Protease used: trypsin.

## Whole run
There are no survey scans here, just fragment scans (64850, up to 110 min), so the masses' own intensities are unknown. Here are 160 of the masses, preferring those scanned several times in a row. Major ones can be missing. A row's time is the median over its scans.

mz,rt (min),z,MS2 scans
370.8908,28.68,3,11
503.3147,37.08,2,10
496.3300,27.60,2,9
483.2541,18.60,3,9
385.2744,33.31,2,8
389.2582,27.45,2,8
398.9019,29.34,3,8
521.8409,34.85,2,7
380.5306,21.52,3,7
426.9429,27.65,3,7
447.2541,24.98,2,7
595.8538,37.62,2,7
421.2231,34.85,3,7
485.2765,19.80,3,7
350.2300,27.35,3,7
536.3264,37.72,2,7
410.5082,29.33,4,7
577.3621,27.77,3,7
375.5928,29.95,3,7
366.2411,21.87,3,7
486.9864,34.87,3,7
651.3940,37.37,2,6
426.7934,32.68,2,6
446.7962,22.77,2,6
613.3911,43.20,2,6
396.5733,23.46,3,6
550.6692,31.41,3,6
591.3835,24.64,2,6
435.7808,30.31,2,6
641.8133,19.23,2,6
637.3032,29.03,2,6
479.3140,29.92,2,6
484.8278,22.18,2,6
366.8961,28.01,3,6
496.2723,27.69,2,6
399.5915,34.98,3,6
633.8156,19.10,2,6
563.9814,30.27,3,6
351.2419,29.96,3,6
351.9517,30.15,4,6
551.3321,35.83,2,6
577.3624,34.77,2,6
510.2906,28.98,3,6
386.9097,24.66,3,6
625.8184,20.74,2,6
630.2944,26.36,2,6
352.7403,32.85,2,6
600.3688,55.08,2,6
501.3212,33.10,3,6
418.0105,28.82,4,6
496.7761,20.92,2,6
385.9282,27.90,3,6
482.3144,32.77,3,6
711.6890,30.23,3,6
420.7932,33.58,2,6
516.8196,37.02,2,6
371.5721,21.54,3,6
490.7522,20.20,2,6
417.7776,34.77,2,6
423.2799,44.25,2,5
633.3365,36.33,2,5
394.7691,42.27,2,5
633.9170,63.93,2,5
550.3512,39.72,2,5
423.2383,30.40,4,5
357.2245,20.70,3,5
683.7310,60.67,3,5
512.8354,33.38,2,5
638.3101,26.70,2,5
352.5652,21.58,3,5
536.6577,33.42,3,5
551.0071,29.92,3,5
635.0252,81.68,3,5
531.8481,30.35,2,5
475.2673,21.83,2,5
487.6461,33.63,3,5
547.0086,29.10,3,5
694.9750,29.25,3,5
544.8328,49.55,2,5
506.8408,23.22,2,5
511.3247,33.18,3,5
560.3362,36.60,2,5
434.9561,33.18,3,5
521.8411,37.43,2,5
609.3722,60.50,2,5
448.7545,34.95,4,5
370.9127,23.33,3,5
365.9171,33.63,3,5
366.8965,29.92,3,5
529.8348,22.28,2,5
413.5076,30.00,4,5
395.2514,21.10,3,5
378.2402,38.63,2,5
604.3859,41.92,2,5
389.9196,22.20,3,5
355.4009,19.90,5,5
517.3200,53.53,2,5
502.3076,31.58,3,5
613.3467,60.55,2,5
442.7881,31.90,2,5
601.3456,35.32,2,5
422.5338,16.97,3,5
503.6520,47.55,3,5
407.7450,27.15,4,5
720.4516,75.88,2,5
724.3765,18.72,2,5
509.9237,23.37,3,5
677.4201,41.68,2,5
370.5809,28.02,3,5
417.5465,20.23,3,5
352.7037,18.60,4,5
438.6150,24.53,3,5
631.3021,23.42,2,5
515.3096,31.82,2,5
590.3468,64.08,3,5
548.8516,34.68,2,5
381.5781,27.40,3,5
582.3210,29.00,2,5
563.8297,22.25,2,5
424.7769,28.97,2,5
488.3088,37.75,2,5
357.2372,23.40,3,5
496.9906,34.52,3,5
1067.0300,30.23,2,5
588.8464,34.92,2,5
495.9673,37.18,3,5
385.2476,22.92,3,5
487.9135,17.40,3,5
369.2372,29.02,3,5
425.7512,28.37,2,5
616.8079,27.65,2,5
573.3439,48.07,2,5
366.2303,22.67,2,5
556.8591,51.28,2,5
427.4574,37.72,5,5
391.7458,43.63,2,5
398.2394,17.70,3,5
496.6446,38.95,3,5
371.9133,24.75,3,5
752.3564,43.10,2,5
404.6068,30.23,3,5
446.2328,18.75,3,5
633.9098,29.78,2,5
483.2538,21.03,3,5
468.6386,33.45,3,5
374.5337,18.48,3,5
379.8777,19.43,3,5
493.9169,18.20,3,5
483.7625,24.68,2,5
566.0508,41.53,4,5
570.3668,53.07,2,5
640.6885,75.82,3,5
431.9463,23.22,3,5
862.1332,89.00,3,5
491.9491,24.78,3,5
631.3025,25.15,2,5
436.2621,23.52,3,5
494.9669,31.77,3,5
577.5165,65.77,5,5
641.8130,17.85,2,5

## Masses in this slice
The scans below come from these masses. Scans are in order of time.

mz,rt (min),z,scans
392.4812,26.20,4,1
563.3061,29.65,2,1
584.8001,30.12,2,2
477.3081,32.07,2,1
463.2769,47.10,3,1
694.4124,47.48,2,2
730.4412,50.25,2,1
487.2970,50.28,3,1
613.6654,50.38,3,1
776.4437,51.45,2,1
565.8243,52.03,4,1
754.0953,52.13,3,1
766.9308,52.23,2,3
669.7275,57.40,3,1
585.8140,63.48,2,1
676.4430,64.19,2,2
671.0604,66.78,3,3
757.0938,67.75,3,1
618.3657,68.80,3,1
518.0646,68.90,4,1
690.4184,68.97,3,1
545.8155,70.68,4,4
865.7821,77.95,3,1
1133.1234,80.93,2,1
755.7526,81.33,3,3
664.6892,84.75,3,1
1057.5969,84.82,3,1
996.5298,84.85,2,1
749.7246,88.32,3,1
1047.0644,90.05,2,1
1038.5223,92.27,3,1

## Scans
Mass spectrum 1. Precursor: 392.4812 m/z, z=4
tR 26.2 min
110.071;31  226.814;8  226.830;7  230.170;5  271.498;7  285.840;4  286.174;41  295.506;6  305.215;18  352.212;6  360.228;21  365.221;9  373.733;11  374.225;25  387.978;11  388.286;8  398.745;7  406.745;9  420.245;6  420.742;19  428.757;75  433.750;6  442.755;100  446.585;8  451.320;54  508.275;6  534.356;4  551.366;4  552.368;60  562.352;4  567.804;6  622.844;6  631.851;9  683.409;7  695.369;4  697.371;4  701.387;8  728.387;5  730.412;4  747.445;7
Best match: (tmtpro)-RQGTHMTK(tmtpro)
Confidence: favoured
Fragment assignments: [(442.76, "b5^2"), (552.37, "y2"), (451.32, "y1"), (110.07, "Imm-H"), (374.23, "b4^2"), (305.22, "cleaved tag"), (387.98, "prec-18^4"), (365.22, "b4-18^2"), (683.41, "y3"), (747.45, "b4"), (508.28, "b6^2"), (433.75, "b5-18^2"), (295.51, "b5^3"), (730.41, "b4-17"), (534.36, "y2-18")]

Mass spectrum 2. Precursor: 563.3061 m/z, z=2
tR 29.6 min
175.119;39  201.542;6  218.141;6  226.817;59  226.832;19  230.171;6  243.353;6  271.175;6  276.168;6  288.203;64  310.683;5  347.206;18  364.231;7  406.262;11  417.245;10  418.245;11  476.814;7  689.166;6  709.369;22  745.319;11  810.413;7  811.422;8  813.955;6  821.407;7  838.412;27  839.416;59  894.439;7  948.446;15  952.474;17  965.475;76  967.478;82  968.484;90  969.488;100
Best match: (tmtpro)-TSSEEIR
Confidence: probable
Fragment assignments: [(288.20, "y2"), (175.12, "y1"), (838.41, "b5"), (709.37, "b4"), (406.26, "b1"), (417.25, "y3"), (810.41, "a5"), (271.18, "y2-17")]

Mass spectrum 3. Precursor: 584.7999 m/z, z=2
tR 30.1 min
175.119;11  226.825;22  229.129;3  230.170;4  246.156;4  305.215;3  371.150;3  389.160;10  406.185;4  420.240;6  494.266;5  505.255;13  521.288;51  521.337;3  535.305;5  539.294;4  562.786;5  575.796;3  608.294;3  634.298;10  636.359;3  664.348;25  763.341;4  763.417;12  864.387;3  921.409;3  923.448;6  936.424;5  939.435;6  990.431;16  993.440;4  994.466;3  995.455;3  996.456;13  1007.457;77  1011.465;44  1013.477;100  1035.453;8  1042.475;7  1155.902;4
Best match: (tmtpro)-TEEVC(cam)AR
Confidence: secure
Fragment assignments: [(664.35, "b3"), (505.26, "y4"), (763.42, "b4"), (175.12, "y1"), (634.30, "y5"), (389.16, "y3-17"), (923.45, "b5"), (535.31, "b2"), (763.34, "y6"), (246.16, "y2"), (406.19, "y3"), (305.22, "cleaved tag"), (229.13, "y2-17"), (575.80, "prec-18^2"), (636.36, "a3")]

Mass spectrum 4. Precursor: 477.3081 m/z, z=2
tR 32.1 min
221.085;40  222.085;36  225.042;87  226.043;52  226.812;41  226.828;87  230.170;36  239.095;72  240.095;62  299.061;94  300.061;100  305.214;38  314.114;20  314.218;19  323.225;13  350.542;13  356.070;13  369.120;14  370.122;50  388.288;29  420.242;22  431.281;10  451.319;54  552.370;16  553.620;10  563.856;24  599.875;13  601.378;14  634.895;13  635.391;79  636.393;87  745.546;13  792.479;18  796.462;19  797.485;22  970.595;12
Best match: unknown

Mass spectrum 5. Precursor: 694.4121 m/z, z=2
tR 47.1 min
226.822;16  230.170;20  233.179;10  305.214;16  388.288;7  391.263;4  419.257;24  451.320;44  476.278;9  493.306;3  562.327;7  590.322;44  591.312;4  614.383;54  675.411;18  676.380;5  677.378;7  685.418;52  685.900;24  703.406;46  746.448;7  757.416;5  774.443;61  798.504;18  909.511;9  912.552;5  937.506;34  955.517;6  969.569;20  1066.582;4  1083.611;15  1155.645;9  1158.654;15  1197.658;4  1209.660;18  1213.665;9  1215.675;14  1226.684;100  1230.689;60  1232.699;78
Best match: (tmtpro)-NGNLAYK(tmtpro)
Confidence: secure
Fragment assignments: [(774.44, "b5"), (614.38, "y2"), (685.42, "y3"), (703.41, "b4"), (590.32, "b3"), (451.32, "y1"), (937.51, "b6"), (419.26, "b1"), (685.90, "prec-17^2"), (969.57, "y6"), (675.41, "a4"), (798.50, "y4"), (305.21, "cleaved tag"), (476.28, "b2"), (909.51, "a6"), (562.33, "a3"), (746.45, "a5"), (757.42, "b5-17"), (912.55, "y5"), (391.26, "a1")]

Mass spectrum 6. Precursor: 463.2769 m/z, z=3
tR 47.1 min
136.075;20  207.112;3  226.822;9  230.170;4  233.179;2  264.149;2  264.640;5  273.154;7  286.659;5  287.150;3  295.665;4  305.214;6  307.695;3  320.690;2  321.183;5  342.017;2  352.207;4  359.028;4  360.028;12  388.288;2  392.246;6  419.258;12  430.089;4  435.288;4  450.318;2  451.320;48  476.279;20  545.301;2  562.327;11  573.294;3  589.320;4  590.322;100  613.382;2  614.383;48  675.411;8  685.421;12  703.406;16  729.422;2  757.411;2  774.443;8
Same neutral mass as scan 5, in a different charge state and at about the same time. The peaks in common include scan 5's b1, b2, b3, b4, b5, y1, y2 and y3.
Best match: (tmtpro)-NGNLAYK(tmtpro)
Confidence: secure
Fragment assignments: [(590.32, "b3"), (451.32, "y1"), (614.38, "y2"), (136.08, "Imm-Y"), (476.28, "b2"), (703.41, "b4"), (419.26, "b1"), (685.42, "y3"), (562.33, "a3"), (774.44, "b5"), (675.41, "a4"), (305.21, "cleaved tag"), (307.70, "y2^2"), (573.29, "b3-17"), (757.41, "b5-17")]

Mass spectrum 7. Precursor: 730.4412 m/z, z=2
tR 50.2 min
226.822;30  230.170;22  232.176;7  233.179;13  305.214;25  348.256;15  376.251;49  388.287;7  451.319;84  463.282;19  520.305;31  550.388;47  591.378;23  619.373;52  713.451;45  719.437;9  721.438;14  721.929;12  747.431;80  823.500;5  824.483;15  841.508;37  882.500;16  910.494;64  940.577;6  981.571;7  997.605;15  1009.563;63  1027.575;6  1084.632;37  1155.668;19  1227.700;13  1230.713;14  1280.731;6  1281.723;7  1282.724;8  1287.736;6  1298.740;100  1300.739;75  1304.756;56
Best match: (tmtpro)-ASGVQYVK(tmtpro)
Confidence: secure
Fragment assignments: [(451.32, "y1"), (747.43, "b5"), (910.49, "b6"), (1009.56, "b7"), (619.37, "b4"), (376.25, "b1"), (550.39, "y2"), (713.45, "y3"), (1084.63, "y7"), (841.51, "y4"), (520.31, "b3"), (305.21, "cleaved tag"), (591.38, "a4"), (463.28, "b2"), (882.50, "a6"), (348.26, "a1"), (997.61, "y6"), (824.48, "y4-17"), (721.44, "prec-18^2"), (721.93, "prec-17^2"), (719.44, "a5"), (981.57, "a7"), (940.58, "y5"), (823.50, "y4-18")]

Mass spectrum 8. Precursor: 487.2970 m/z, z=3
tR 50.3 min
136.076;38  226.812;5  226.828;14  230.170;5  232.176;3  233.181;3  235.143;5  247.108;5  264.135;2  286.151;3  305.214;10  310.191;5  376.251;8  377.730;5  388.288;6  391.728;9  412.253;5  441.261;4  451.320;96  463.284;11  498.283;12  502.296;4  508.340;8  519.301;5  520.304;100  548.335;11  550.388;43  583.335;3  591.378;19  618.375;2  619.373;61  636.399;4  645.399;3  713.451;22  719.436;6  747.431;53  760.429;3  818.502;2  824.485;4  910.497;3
The same neutral mass as scan 7, in a different charge state and at about the same time. Shared peaks include that scan's b2, b3, b4, b5, b6, y1, y2 and y3.
Best match: (tmtpro)-ASGVQYVK(tmtpro)
Confidence: secure
Fragment assignments: [(520.30, "b3"), (451.32, "y1"), (619.37, "b4"), (747.43, "b5"), (550.39, "y2"), (136.08, "Imm-Y"), (713.45, "y3"), (591.38, "a4"), (463.28, "b2"), (305.21, "cleaved tag"), (376.25, "b1"), (719.44, "a5"), (502.30, "b3-18"), (824.49, "y4-17"), (910.50, "b6")]

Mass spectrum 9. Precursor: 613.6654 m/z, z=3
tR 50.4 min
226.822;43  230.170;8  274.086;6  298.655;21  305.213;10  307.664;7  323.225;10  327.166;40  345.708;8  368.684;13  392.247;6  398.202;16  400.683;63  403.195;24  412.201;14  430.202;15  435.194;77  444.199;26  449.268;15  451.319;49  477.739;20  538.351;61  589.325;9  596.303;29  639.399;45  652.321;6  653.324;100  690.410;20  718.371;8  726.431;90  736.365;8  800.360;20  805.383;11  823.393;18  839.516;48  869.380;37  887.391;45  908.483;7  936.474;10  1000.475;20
Best match: (tmtpro)-SGM(ox)GM(ox)SIISTSK(tmtpro)
Confidence: secure
Fragment assignments: [(653.32, "b4"), (726.43, "y4"), (538.35, "y2"), (451.32, "y1"), (839.52, "y5"), (887.39, "b6"), (639.40, "y3"), (869.38, "b6-18"), (596.30, "b3"), (800.36, "b5"), (1000.48, "b7"), (823.39, "b6-64"), (449.27, "b2"), (305.21, "cleaved tag"), (936.47, "b7-64"), (589.33, "b4-64"), (736.37, "b5-64"), (392.25, "b1")]

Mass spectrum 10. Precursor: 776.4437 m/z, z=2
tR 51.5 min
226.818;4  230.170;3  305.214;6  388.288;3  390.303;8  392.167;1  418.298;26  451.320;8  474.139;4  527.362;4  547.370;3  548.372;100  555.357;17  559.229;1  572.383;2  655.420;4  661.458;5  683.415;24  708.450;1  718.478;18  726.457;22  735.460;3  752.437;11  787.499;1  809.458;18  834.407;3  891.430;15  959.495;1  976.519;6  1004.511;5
Best match: (tmtpro)-LHQC(triox)GLPK(tmtpro)
Confidence: probable
Fragment assignments: [(548.37, "y2"), (418.30, "b1"), (683.42, "b3"), (718.48, "y4"), (555.36, "b2"), (891.43, "b5"), (451.32, "y1"), (390.30, "a1"), (976.52, "a6"), (305.21, "cleaved tag"), (661.46, "y3"), (1004.51, "b6"), (655.42, "a3"), (527.36, "a2"), (474.14, "internal HQC(triox)G"), (834.41, "b4")]

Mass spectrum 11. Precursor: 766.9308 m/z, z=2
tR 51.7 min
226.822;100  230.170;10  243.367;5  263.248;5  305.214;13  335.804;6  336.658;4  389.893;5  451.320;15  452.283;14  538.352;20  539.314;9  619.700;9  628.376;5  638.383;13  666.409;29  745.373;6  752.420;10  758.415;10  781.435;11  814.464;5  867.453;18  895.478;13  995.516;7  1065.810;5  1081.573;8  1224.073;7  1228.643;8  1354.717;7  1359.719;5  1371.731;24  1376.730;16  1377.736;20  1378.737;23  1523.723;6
Best match: (tmtpro)-FSVNN(deam)QSK(tmtpro)
Confidence: secure
Fragment assignments: [(666.41, "y3"), (538.35, "y2"), (867.45, "b5"), (451.32, "y1"), (452.28, "b1"), (895.48, "y5"), (638.38, "b3"), (305.21, "cleaved tag"), (781.44, "y4"), (758.42, "prec-17^2"), (752.42, "b4"), (539.31, "b2"), (1081.57, "y7"), (995.52, "b6")]

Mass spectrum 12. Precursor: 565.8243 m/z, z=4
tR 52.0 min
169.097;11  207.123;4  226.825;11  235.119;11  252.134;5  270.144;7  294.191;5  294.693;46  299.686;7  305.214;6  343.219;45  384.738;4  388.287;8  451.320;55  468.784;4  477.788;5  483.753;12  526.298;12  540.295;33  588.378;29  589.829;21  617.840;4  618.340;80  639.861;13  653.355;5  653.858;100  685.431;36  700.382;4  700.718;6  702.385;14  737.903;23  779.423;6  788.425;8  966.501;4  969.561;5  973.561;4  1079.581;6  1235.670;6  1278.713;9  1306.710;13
Best match: (tmtpro)-RDGTMTLVGAPATPHK(tmtpro)
Confidence: secure
Fragment assignments: [(653.86, "b10^2"), (618.34, "b9^2"), (451.32, "y1"), (294.69, "y2^2"), (343.22, "y3^2"), (685.43, "y3"), (540.30, "b7^2"), (588.38, "y2"), (737.90, "b12^2"), (589.83, "b8^2"), (702.39, "b11^2"), (1306.71, "b10"), (483.75, "b6^2"), (235.12, "internal PH"), (169.10, "internal AP"), (1278.71, "a10"), (788.43, "b13^2"), (270.14, "internal PAT"), (305.21, "cleaved tag"), (1079.58, "b7"), (1235.67, "b9"), (779.42, "b13-18^2"), (252.13, "internal PAT-18"), (477.79, "y6^2"), (468.78, "y6-18^2"), (966.50, "b6"), (384.74, "y4-18^2"), (207.12, "internal PH-28")]

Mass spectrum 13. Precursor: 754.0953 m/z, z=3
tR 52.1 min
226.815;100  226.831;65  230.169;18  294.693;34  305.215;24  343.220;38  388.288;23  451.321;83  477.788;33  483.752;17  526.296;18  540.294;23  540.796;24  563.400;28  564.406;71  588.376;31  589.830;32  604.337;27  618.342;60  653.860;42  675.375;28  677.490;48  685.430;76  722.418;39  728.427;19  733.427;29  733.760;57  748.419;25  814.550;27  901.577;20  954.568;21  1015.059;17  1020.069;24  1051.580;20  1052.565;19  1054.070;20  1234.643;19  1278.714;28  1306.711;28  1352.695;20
Same neutral mass as scan 12, at another charge and at about the same time. The peaks in common include scan 12's b10, b10^2, y1, y2, y2^2, y3, y3^2 and y6^2.
Best match: (tmtpro)-RDGTMTLVGAPATPHK(tmtpro)
Confidence: secure
Fragment assignments: [(451.32, "y1"), (685.43, "y3"), (618.34, "b9^2"), (653.86, "b10^2"), (343.22, "y3^2"), (294.69, "y2^2"), (477.79, "y6^2"), (589.83, "b8^2"), (588.38, "y2"), (1278.71, "a10"), (1306.71, "b10"), (748.42, "prec-17^3"), (540.80, "b7^2 isotope"), (305.22, "cleaved tag"), (540.29, "b7^2"), (954.57, "y6"), (483.75, "b6^2")]

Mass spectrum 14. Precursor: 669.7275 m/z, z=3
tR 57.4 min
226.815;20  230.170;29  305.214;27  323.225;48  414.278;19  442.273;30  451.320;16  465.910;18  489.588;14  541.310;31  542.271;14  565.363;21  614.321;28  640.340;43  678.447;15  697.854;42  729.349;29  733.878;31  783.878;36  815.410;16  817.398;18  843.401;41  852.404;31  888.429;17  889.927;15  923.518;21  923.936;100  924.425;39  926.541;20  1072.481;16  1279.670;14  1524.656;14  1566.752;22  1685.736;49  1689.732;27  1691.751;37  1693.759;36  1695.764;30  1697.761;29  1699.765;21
Best match: (tmtpro)-DK(tmtpro)NDFTLNK(tmtpro)
Confidence: probable
Fragment assignments: [(541.31, "b4^2"), (305.21, "cleaved tag"), (565.36, "y2"), (451.32, "y1"), (678.45, "y3")]

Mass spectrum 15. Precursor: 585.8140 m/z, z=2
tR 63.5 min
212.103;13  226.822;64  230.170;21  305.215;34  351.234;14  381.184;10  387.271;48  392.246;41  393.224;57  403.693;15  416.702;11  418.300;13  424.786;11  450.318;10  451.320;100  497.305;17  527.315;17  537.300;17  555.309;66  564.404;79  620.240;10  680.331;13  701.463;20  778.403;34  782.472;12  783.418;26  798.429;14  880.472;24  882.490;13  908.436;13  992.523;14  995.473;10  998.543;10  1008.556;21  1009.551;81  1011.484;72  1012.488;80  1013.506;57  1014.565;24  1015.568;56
Best match: (tmtpro)-WATDFAR
Confidence: probable
Fragment assignments: [(393.22, "y3"), (778.40, "b4"), (305.22, "cleaved tag"), (680.33, "y6")]

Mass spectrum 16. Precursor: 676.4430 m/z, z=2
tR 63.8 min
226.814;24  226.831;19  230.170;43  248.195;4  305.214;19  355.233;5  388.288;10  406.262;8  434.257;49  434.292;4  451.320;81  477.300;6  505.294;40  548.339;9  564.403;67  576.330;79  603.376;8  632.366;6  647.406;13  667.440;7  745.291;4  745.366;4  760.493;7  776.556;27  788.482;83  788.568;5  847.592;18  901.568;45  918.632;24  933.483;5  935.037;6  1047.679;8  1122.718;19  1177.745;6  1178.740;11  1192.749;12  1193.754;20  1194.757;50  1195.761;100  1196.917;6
Best match: (tmtpro)-EAAVILK(tmtpro)
Confidence: secure
Fragment assignments: [(788.48, "b5"), (451.32, "y1"), (576.33, "b3"), (564.40, "y2"), (434.26, "b1"), (901.57, "b6"), (505.29, "b2"), (776.56, "y4"), (918.63, "y6"), (305.21, "cleaved tag"), (847.59, "y5"), (548.34, "a3"), (406.26, "a1"), (667.44, "prec-18^2"), (760.49, "a5"), (477.30, "a2"), (355.23, "internal AAVI"), (434.29, "y1-17")]

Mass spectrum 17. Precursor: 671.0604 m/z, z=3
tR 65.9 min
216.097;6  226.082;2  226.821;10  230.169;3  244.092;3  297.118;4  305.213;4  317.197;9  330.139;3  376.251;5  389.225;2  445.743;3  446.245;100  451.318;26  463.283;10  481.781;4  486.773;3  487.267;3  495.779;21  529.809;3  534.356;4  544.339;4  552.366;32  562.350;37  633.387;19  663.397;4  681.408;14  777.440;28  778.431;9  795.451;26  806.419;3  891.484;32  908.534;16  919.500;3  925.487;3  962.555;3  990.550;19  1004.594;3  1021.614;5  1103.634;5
Best match: (tmtpro)-ASVSQNVILNETK(tmtpro)
Confidence: secure
Fragment assignments: [(562.35, "b3"), (891.48, "b6"), (552.37, "y2"), (777.44, "b5"), (795.45, "y4"), (451.32, "y1"), (990.55, "b7"), (908.53, "y5"), (681.41, "y3"), (463.28, "b2"), (778.43, "y4-17"), (216.10, "internal SQ"), (1021.61, "y6"), (376.25, "b1"), (1103.63, "b8"), (544.34, "b3-18"), (663.40, "y3-18"), (534.36, "a3"), (305.21, "cleaved tag"), (330.14, "internal SQN"), (244.09, "internal NE"), (962.56, "a7"), (1004.59, "y6-17"), (389.23, "y4-18^2"), (226.08, "internal NE-18")]

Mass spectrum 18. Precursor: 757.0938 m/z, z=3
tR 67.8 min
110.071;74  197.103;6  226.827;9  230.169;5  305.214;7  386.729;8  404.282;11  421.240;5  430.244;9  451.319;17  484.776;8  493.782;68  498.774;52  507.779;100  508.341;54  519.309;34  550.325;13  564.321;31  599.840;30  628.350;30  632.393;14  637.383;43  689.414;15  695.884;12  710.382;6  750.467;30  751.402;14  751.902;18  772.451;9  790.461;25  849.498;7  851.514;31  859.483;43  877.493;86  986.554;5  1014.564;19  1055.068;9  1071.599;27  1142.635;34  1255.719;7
Best match: (tmtpro)-VDIGTSHIAGYTLEGK(tmtpro)
Confidence: secure
Fragment assignments: [(507.78, "b7^2"), (877.49, "b6"), (110.07, "Imm-H"), (508.34, "y2"), (498.77, "b7-18^2"), (637.38, "y3"), (859.48, "b6-18"), (1142.64, "y8"), (519.31, "b2"), (564.32, "b8^2"), (851.51, "y5"), (628.35, "b10^2"), (599.84, "b9^2"), (750.47, "y4"), (1071.60, "y7"), (790.46, "b5"), (751.90, "b12-18^2 isotope"), (451.32, "y1"), (689.41, "b4"), (632.39, "b3"), (751.40, "b12-18^2"), (404.28, "b1"), (772.45, "b5-18"), (305.21, "cleaved tag"), (849.50, "a6")]

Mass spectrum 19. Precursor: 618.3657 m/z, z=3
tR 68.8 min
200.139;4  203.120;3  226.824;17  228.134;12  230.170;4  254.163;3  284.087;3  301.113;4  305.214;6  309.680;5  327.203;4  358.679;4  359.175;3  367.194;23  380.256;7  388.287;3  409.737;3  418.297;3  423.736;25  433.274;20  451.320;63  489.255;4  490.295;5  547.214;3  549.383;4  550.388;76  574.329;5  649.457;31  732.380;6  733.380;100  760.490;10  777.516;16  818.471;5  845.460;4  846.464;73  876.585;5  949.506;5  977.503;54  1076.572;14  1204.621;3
Best match: (tmtpro)-QGQDLMVQVVK(tmtpro)
Confidence: secure
Fragment assignments: [(733.38, "b4"), (550.39, "y2"), (846.46, "b5"), (451.32, "y1"), (977.50, "b6"), (649.46, "y3"), (433.27, "b1"), (777.52, "y4"), (1076.57, "b7"), (228.13, "internal VQ"), (760.49, "y4-17"), (305.21, "cleaved tag"), (949.51, "a6"), (818.47, "a5"), (490.30, "b2"), (876.59, "y5"), (200.14, "internal VQ-28"), (327.20, "internal VQV"), (301.11, "internal GQD"), (359.18, "internal MVQ"), (1204.62, "b8")]

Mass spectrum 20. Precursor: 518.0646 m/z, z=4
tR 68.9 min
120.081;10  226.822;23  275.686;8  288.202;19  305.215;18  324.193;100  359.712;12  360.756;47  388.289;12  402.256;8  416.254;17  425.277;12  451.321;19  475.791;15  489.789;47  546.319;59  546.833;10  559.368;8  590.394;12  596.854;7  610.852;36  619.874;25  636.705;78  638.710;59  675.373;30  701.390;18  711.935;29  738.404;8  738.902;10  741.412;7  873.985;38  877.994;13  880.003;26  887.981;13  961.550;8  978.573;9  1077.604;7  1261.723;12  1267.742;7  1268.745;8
Best match: (tmtpro)-RADAIFIEELRK(tmtpro)
Confidence: secure
Fragment assignments: [(324.19, "b3^2"), (360.76, "y3^2"), (489.79, "b6^2"), (610.85, "b8^2"), (675.37, "b9^2"), (711.94, "y9^2"), (619.87, "y7^2"), (451.32, "y1"), (701.39, "b4-17"), (305.22, "cleaved tag"), (416.25, "b5^2"), (425.28, "y4^2"), (590.39, "y2-17"), (359.71, "b4^2"), (120.08, "Imm-F"), (978.57, "b6"), (961.55, "b6-17")]

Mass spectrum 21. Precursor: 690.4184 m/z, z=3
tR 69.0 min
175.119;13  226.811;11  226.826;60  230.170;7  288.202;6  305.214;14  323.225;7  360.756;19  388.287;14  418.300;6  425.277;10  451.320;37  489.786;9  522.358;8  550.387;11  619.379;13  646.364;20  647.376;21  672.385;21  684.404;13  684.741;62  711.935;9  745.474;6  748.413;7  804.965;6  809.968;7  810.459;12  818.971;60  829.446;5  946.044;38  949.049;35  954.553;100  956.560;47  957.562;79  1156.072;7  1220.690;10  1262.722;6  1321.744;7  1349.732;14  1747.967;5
Same neutral mass as scan 20, at another charge and at about the same time. Shared peaks include scan 20's b6^2, y1, y3^2, y4^2 and y9^2.
Best match: (tmtpro)-RADAIFIEELRK(tmtpro)
Confidence: secure
Fragment assignments: [(684.74, "prec-17^3"), (451.32, "y1"), (647.38, "b3"), (360.76, "y3^2"), (305.21, "cleaved tag"), (1349.73, "b9"), (684.40, "prec-18^3"), (619.38, "a3"), (425.28, "y4^2"), (1220.69, "b8"), (489.79, "b6^2"), (711.94, "y9^2"), (809.97, "b11^2"), (1321.74, "a9"), (804.97, "y11^2")]

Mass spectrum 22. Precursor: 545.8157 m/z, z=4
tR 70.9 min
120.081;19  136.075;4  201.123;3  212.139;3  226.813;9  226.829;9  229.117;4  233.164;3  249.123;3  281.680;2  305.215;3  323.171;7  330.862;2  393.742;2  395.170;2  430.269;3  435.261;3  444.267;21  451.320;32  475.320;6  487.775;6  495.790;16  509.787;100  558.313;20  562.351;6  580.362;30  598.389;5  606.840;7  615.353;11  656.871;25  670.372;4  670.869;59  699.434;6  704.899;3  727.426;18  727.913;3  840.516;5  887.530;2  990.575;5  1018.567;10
Best match: (tmtpro)-RVPETMPPQLFEK(tmtpro)
Confidence: secure
Fragment assignments: [(509.79, "b6^2"), (670.87, "b9^2"), (451.32, "y1"), (580.36, "y2"), (444.27, "b5^2"), (558.31, "b7^2"), (120.08, "Imm-F"), (727.43, "y3"), (1018.57, "b6"), (323.17, "internal PPQ"), (606.84, "b8^2"), (562.35, "y2-18"), (990.58, "a6"), (840.52, "y4"), (305.22, "cleaved tag"), (435.26, "b5-18^2"), (393.74, "b4^2"), (281.68, "y2-18^2"), (887.53, "b5")]

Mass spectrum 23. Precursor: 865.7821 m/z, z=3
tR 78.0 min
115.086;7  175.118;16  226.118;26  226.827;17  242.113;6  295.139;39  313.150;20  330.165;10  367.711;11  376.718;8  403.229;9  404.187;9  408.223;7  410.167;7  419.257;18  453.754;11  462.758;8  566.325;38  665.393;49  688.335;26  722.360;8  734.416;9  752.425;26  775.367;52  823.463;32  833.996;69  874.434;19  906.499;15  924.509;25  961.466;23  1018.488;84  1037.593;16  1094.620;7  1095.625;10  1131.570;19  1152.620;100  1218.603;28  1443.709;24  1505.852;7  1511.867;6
Best match: (tmtpro)-NFVSATLDPQSLGSVSGNINDR
Confidence: secure
Fragment assignments: [(1152.62, "b8"), (1018.49, "y10"), (775.37, "y7"), (665.39, "b3"), (295.14, "internal PQS-18"), (566.33, "b2"), (823.46, "b5"), (1218.60, "y12"), (688.34, "y6"), (752.43, "b4"), (226.12, "internal PQ"), (924.51, "b6"), (1443.71, "y14"), (961.47, "y9"), (313.15, "internal PQS"), (1131.57, "y11"), (874.43, "y8"), (419.26, "b1"), (1037.59, "b7"), (175.12, "y1"), (906.50, "b6-18"), (330.17, "internal TLD"), (734.42, "b4-18"), (404.19, "y3"), (722.36, "y14^2")]

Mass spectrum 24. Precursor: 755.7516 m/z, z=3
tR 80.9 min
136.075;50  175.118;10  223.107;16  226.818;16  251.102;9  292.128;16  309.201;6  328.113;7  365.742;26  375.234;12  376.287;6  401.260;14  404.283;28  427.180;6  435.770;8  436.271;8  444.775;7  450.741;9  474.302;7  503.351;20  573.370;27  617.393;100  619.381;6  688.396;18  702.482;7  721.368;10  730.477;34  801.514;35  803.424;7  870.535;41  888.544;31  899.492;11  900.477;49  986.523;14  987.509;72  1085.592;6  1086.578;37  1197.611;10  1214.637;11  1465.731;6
Best match: (tmtpro)-VVNIASYQVSPN(deam)DVVSIR
Confidence: secure
Fragment assignments: [(617.39, "b3"), (987.51, "y9"), (136.08, "Imm-Y"), (900.48, "y8"), (870.54, "b6-18"), (1086.58, "y10"), (801.51, "b5"), (730.48, "b4"), (888.54, "b6"), (404.28, "b1"), (573.37, "y5"), (503.35, "b2"), (688.40, "y6"), (223.11, "internal SY-28"), (292.13, "internal YQ"), (375.23, "y3"), (1214.64, "y11"), (175.12, "y1"), (1197.61, "y11-17"), (450.74, "y8^2"), (251.10, "internal SY"), (803.42, "y7"), (474.30, "y4"), (328.11, "internal PN(deam)D"), (702.48, "a4"), (427.18, "internal PN(deam)DV"), (376.29, "a1")]

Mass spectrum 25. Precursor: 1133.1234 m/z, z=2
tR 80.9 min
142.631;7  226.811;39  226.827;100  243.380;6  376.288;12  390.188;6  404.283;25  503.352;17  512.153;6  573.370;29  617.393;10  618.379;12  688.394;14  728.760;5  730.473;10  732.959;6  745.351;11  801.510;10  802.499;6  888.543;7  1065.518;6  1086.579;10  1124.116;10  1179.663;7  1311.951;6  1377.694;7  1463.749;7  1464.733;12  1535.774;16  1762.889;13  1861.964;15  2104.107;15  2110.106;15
Same neutral mass as scan 24, in a different charge state and at about the same time. Recurring here: scan 24's b2, b3, b4, b5, b6, y5, y6 and y10.
Best match: (tmtpro)-VVNIASYQVSPN(deam)DVVSIR
Confidence: secure
Fragment assignments: [(573.37, "y5"), (404.28, "b1"), (503.35, "b2"), (1535.77, "y14"), (1861.96, "y17"), (688.39, "y6"), (1762.89, "y16"), (1464.73, "y13"), (376.29, "a1"), (730.47, "b4"), (801.51, "b5"), (1086.58, "y10"), (617.39, "b3"), (1124.12, "prec-18^2"), (1377.69, "y12"), (888.54, "b6"), (1179.66, "b8")]

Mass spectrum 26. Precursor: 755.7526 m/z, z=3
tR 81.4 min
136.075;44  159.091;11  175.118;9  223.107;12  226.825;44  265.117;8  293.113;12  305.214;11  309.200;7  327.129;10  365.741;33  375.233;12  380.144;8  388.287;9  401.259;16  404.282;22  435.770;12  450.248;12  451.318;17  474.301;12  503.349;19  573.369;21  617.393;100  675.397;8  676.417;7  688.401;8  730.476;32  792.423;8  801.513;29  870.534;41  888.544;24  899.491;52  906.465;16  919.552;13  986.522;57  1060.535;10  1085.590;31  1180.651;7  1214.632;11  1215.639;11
The same precursor as scan 24. A modification may sit on another residue here, which would move the fragments between the two sites. Shared peaks include scan 24's b5, b6, y1, y3, y4, y5, y6 and y11.
Best match: (tmtpro)-VVNIASYQ(deam)VSPNDVVSIR
Confidence: secure
Fragment assignments: [(617.39, "b3"), (986.52, "y9"), (899.49, "y8"), (136.08, "Imm-Y"), (870.53, "b6-18"), (730.48, "b4"), (1085.59, "y10"), (801.51, "b5"), (888.54, "b6"), (404.28, "b1"), (573.37, "y5"), (503.35, "b2"), (375.23, "y3"), (474.30, "y4"), (293.11, "internal YQ(deam)"), (450.25, "y8^2"), (1215.64, "y11 isotope"), (1214.63, "y11"), (305.21, "cleaved tag"), (327.13, "internal PND"), (175.12, "y1"), (265.12, "internal YQ(deam)-28"), (688.40, "y6"), (380.14, "internal SYQ(deam)"), (1180.65, "b8")]

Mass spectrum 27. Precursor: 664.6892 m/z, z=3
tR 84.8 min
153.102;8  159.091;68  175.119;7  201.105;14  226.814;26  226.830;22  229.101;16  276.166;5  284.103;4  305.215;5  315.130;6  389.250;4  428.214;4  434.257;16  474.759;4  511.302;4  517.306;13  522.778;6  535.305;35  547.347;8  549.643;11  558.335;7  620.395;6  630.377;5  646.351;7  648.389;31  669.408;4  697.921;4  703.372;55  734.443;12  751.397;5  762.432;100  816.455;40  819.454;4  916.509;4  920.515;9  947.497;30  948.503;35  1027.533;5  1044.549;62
Best match: (tmtpro)-ETLNWPMIGEQLTR
Confidence: secure
Fragment assignments: [(762.43, "b4"), (159.09, "Imm-W"), (1044.55, "y9"), (703.37, "y6"), (816.46, "y7"), (948.50, "b5"), (535.31, "b2"), (648.39, "b3"), (947.50, "y8"), (434.26, "b1"), (229.10, "internal PM"), (201.11, "internal PM-28"), (517.31, "y4"), (920.52, "a5"), (175.12, "y1"), (646.35, "y5"), (620.40, "a3"), (522.78, "y9^2"), (315.13, "internal GEQ"), (305.22, "cleaved tag"), (630.38, "b3-18"), (276.17, "y2"), (428.21, "internal IGEQ"), (389.25, "y3")]

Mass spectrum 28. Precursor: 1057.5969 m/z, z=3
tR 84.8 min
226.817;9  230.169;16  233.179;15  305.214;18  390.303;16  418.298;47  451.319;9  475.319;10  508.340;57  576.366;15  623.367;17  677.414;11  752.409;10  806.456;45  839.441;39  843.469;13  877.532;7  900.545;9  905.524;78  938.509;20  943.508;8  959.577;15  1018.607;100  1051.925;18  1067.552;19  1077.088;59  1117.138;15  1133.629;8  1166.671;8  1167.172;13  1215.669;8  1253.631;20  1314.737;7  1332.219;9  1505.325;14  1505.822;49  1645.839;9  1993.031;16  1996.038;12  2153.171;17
Best match: (tmtpro)-IGTTEVIPGLAEK(tmtpro)WEVSEDGK(tmtpro)
Confidence: secure
Fragment assignments: [(1018.61, "b7"), (905.52, "b6"), (1077.09, "y14^2"), (508.34, "y2"), (418.30, "b1"), (806.46, "b5"), (839.44, "y5"), (1253.63, "y8"), (938.51, "y6"), (1067.55, "y7"), (305.21, "cleaved tag"), (1051.93, "prec-17^3"), (2153.17, "y14"), (623.37, "y3"), (390.30, "a1"), (959.58, "b13^2"), (576.37, "b3"), (1117.14, "b15^2"), (843.47, "y9^2"), (1167.17, "b16^2 isotope"), (677.41, "b4"), (752.41, "y4"), (475.32, "b2"), (900.55, "internal PGLAEK(tmtpro)"), (451.32, "y1"), (1332.22, "b19^2"), (1133.63, "y15^2"), (943.51, "y11^2"), (1166.67, "b16^2"), (877.53, "a6")]

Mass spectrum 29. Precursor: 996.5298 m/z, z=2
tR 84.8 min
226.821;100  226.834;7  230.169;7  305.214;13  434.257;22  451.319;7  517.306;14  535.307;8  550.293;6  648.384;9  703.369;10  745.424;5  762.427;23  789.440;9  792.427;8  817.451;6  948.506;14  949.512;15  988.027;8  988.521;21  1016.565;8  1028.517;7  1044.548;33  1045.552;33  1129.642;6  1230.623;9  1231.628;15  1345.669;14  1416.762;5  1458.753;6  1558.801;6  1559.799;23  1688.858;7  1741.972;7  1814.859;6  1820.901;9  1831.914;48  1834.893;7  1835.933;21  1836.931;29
Same neutral mass as scan 27, at another charge and at about the same time. Shared peaks include scan 27's b1, b2, b3, b4, b5, y4, y6 and y9.
Best match: (tmtpro)-ETLNWPMIGEQLTR
Confidence: secure
Fragment assignments: [(1045.55, "b6"), (1044.55, "y9"), (762.43, "b4"), (434.26, "b1"), (949.51, "b5 isotope"), (517.31, "y4"), (948.51, "b5"), (305.21, "cleaved tag"), (703.37, "y6"), (1230.62, "y10"), (648.38, "b3"), (535.31, "b2"), (1028.52, "b6-17"), (1558.80, "y13")]

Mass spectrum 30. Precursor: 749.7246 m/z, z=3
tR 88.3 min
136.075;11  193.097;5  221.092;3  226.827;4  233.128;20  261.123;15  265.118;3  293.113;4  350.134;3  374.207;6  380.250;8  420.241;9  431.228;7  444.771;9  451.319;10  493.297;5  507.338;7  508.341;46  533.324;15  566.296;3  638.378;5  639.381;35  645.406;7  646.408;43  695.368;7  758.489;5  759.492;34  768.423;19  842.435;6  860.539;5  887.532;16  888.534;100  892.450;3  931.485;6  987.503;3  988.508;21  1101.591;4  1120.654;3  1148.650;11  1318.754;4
Best match: (tmtpro)-FQDFILTAN(deam)GPDSTFIR
Confidence: uncertain
Fragment assignments: [(695.37, "b3"), (842.44, "b4"), (892.45, "y8")]

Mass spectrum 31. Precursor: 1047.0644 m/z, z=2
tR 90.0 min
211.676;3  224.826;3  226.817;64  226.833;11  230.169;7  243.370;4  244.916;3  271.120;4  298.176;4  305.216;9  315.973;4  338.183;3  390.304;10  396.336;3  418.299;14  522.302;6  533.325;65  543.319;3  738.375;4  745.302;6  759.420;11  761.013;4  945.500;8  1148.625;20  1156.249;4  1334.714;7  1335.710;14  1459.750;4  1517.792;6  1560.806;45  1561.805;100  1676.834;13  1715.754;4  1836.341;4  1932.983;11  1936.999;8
Best match: (tmtpro)-IDPEWPVTLSETFVR
Confidence: probable
Fragment assignments: [(533.33, "b2"), (1560.81, "y13"), (1148.63, "y10"), (418.30, "b1"), (759.42, "b4"), (390.30, "a1"), (305.22, "cleaved tag"), (945.50, "b5"), (1334.71, "y11"), (522.30, "y4"), (738.38, "y6"), (298.18, "internal PVT")]

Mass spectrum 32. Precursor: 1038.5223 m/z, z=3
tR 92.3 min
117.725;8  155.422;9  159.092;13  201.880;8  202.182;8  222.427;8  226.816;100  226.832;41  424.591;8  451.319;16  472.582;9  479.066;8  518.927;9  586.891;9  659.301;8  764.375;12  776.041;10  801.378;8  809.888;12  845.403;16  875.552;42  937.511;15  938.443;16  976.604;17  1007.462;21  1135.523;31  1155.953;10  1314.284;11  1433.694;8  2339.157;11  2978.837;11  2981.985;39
Best match: (tmtpro)-EGDGTAGDQPSLWAWMMTPEVVK(tmtpro)
Confidence: probable
Fragment assignments: [(875.55, "y5"), (1135.52, "b9"), (1007.46, "b8"), (976.60, "y6"), (451.32, "y1"), (159.09, "Imm-W"), (764.38, "b5")]

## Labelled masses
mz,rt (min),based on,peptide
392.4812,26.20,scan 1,(tmtpro)-RQGTHMTK(tmtpro) (uncertain)
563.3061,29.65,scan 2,(tmtpro)-TSSEEIR
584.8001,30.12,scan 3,(tmtpro)-TEEVC(cam)AR
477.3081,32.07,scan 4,unlabelled
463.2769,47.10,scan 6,(tmtpro)-NGNLAYK(tmtpro)
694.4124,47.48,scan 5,(tmtpro)-NGNLAYK(tmtpro)
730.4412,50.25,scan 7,(tmtpro)-ASGVQYVK(tmtpro)
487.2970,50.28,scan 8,(tmtpro)-ASGVQYVK(tmtpro)
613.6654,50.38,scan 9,(tmtpro)-SGM(ox)GM(ox)SIISTSK(tmtpro)
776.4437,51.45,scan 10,(tmtpro)-LHQC(triox)GLPK(tmtpro)
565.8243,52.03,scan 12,(tmtpro)-RDGTMTLVGAPATPHK(tmtpro)
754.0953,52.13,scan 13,(tmtpro)-RDGTMTLVGAPATPHK(tmtpro)
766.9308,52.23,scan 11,(tmtpro)-FSVNN(deam)QSK(tmtpro)
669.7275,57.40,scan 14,(tmtpro)-DK(tmtpro)NDFTLNK(tmtpro)
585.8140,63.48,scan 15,(tmtpro)-WATDFAR
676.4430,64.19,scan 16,(tmtpro)-EAAVILK(tmtpro)
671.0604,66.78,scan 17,(tmtpro)-ASVSQNVILNETK(tmtpro)
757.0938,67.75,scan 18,(tmtpro)-VDIGTSHIAGYTLEGK(tmtpro)
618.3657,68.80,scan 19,(tmtpro)-QGQDLMVQVVK(tmtpro)
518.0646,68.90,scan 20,(tmtpro)-RADAIFIEELRK(tmtpro)
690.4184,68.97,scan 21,(tmtpro)-RADAIFIEELRK(tmtpro)
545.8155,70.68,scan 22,(tmtpro)-RVPETMPPQLFEK(tmtpro)
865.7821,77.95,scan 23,(tmtpro)-NFVSATLDPQSLGSVSGNINDR
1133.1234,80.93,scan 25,(tmtpro)-VVNIASYQVSPN(deam)DVVSIR
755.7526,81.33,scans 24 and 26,(tmtpro)-VVNIASYQVSPN(deam)DVVSIR
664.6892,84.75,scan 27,(tmtpro)-ETLNWPMIGEQLTR
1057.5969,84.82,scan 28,(tmtpro)-IGTTEVIPGLAEK(tmtpro)WEVSEDGK(tmtpro)
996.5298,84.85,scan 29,(tmtpro)-ETLNWPMIGEQLTR
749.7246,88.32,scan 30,(tmtpro)-FQDFILTAN(deam)GPDSTFIR (only a guess)
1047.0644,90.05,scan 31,(tmtpro)-IDPEWPVTLSETFVR
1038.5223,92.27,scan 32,(tmtpro)-EGDGTAGDQPSLWAWMMTPEVVK(tmtpro)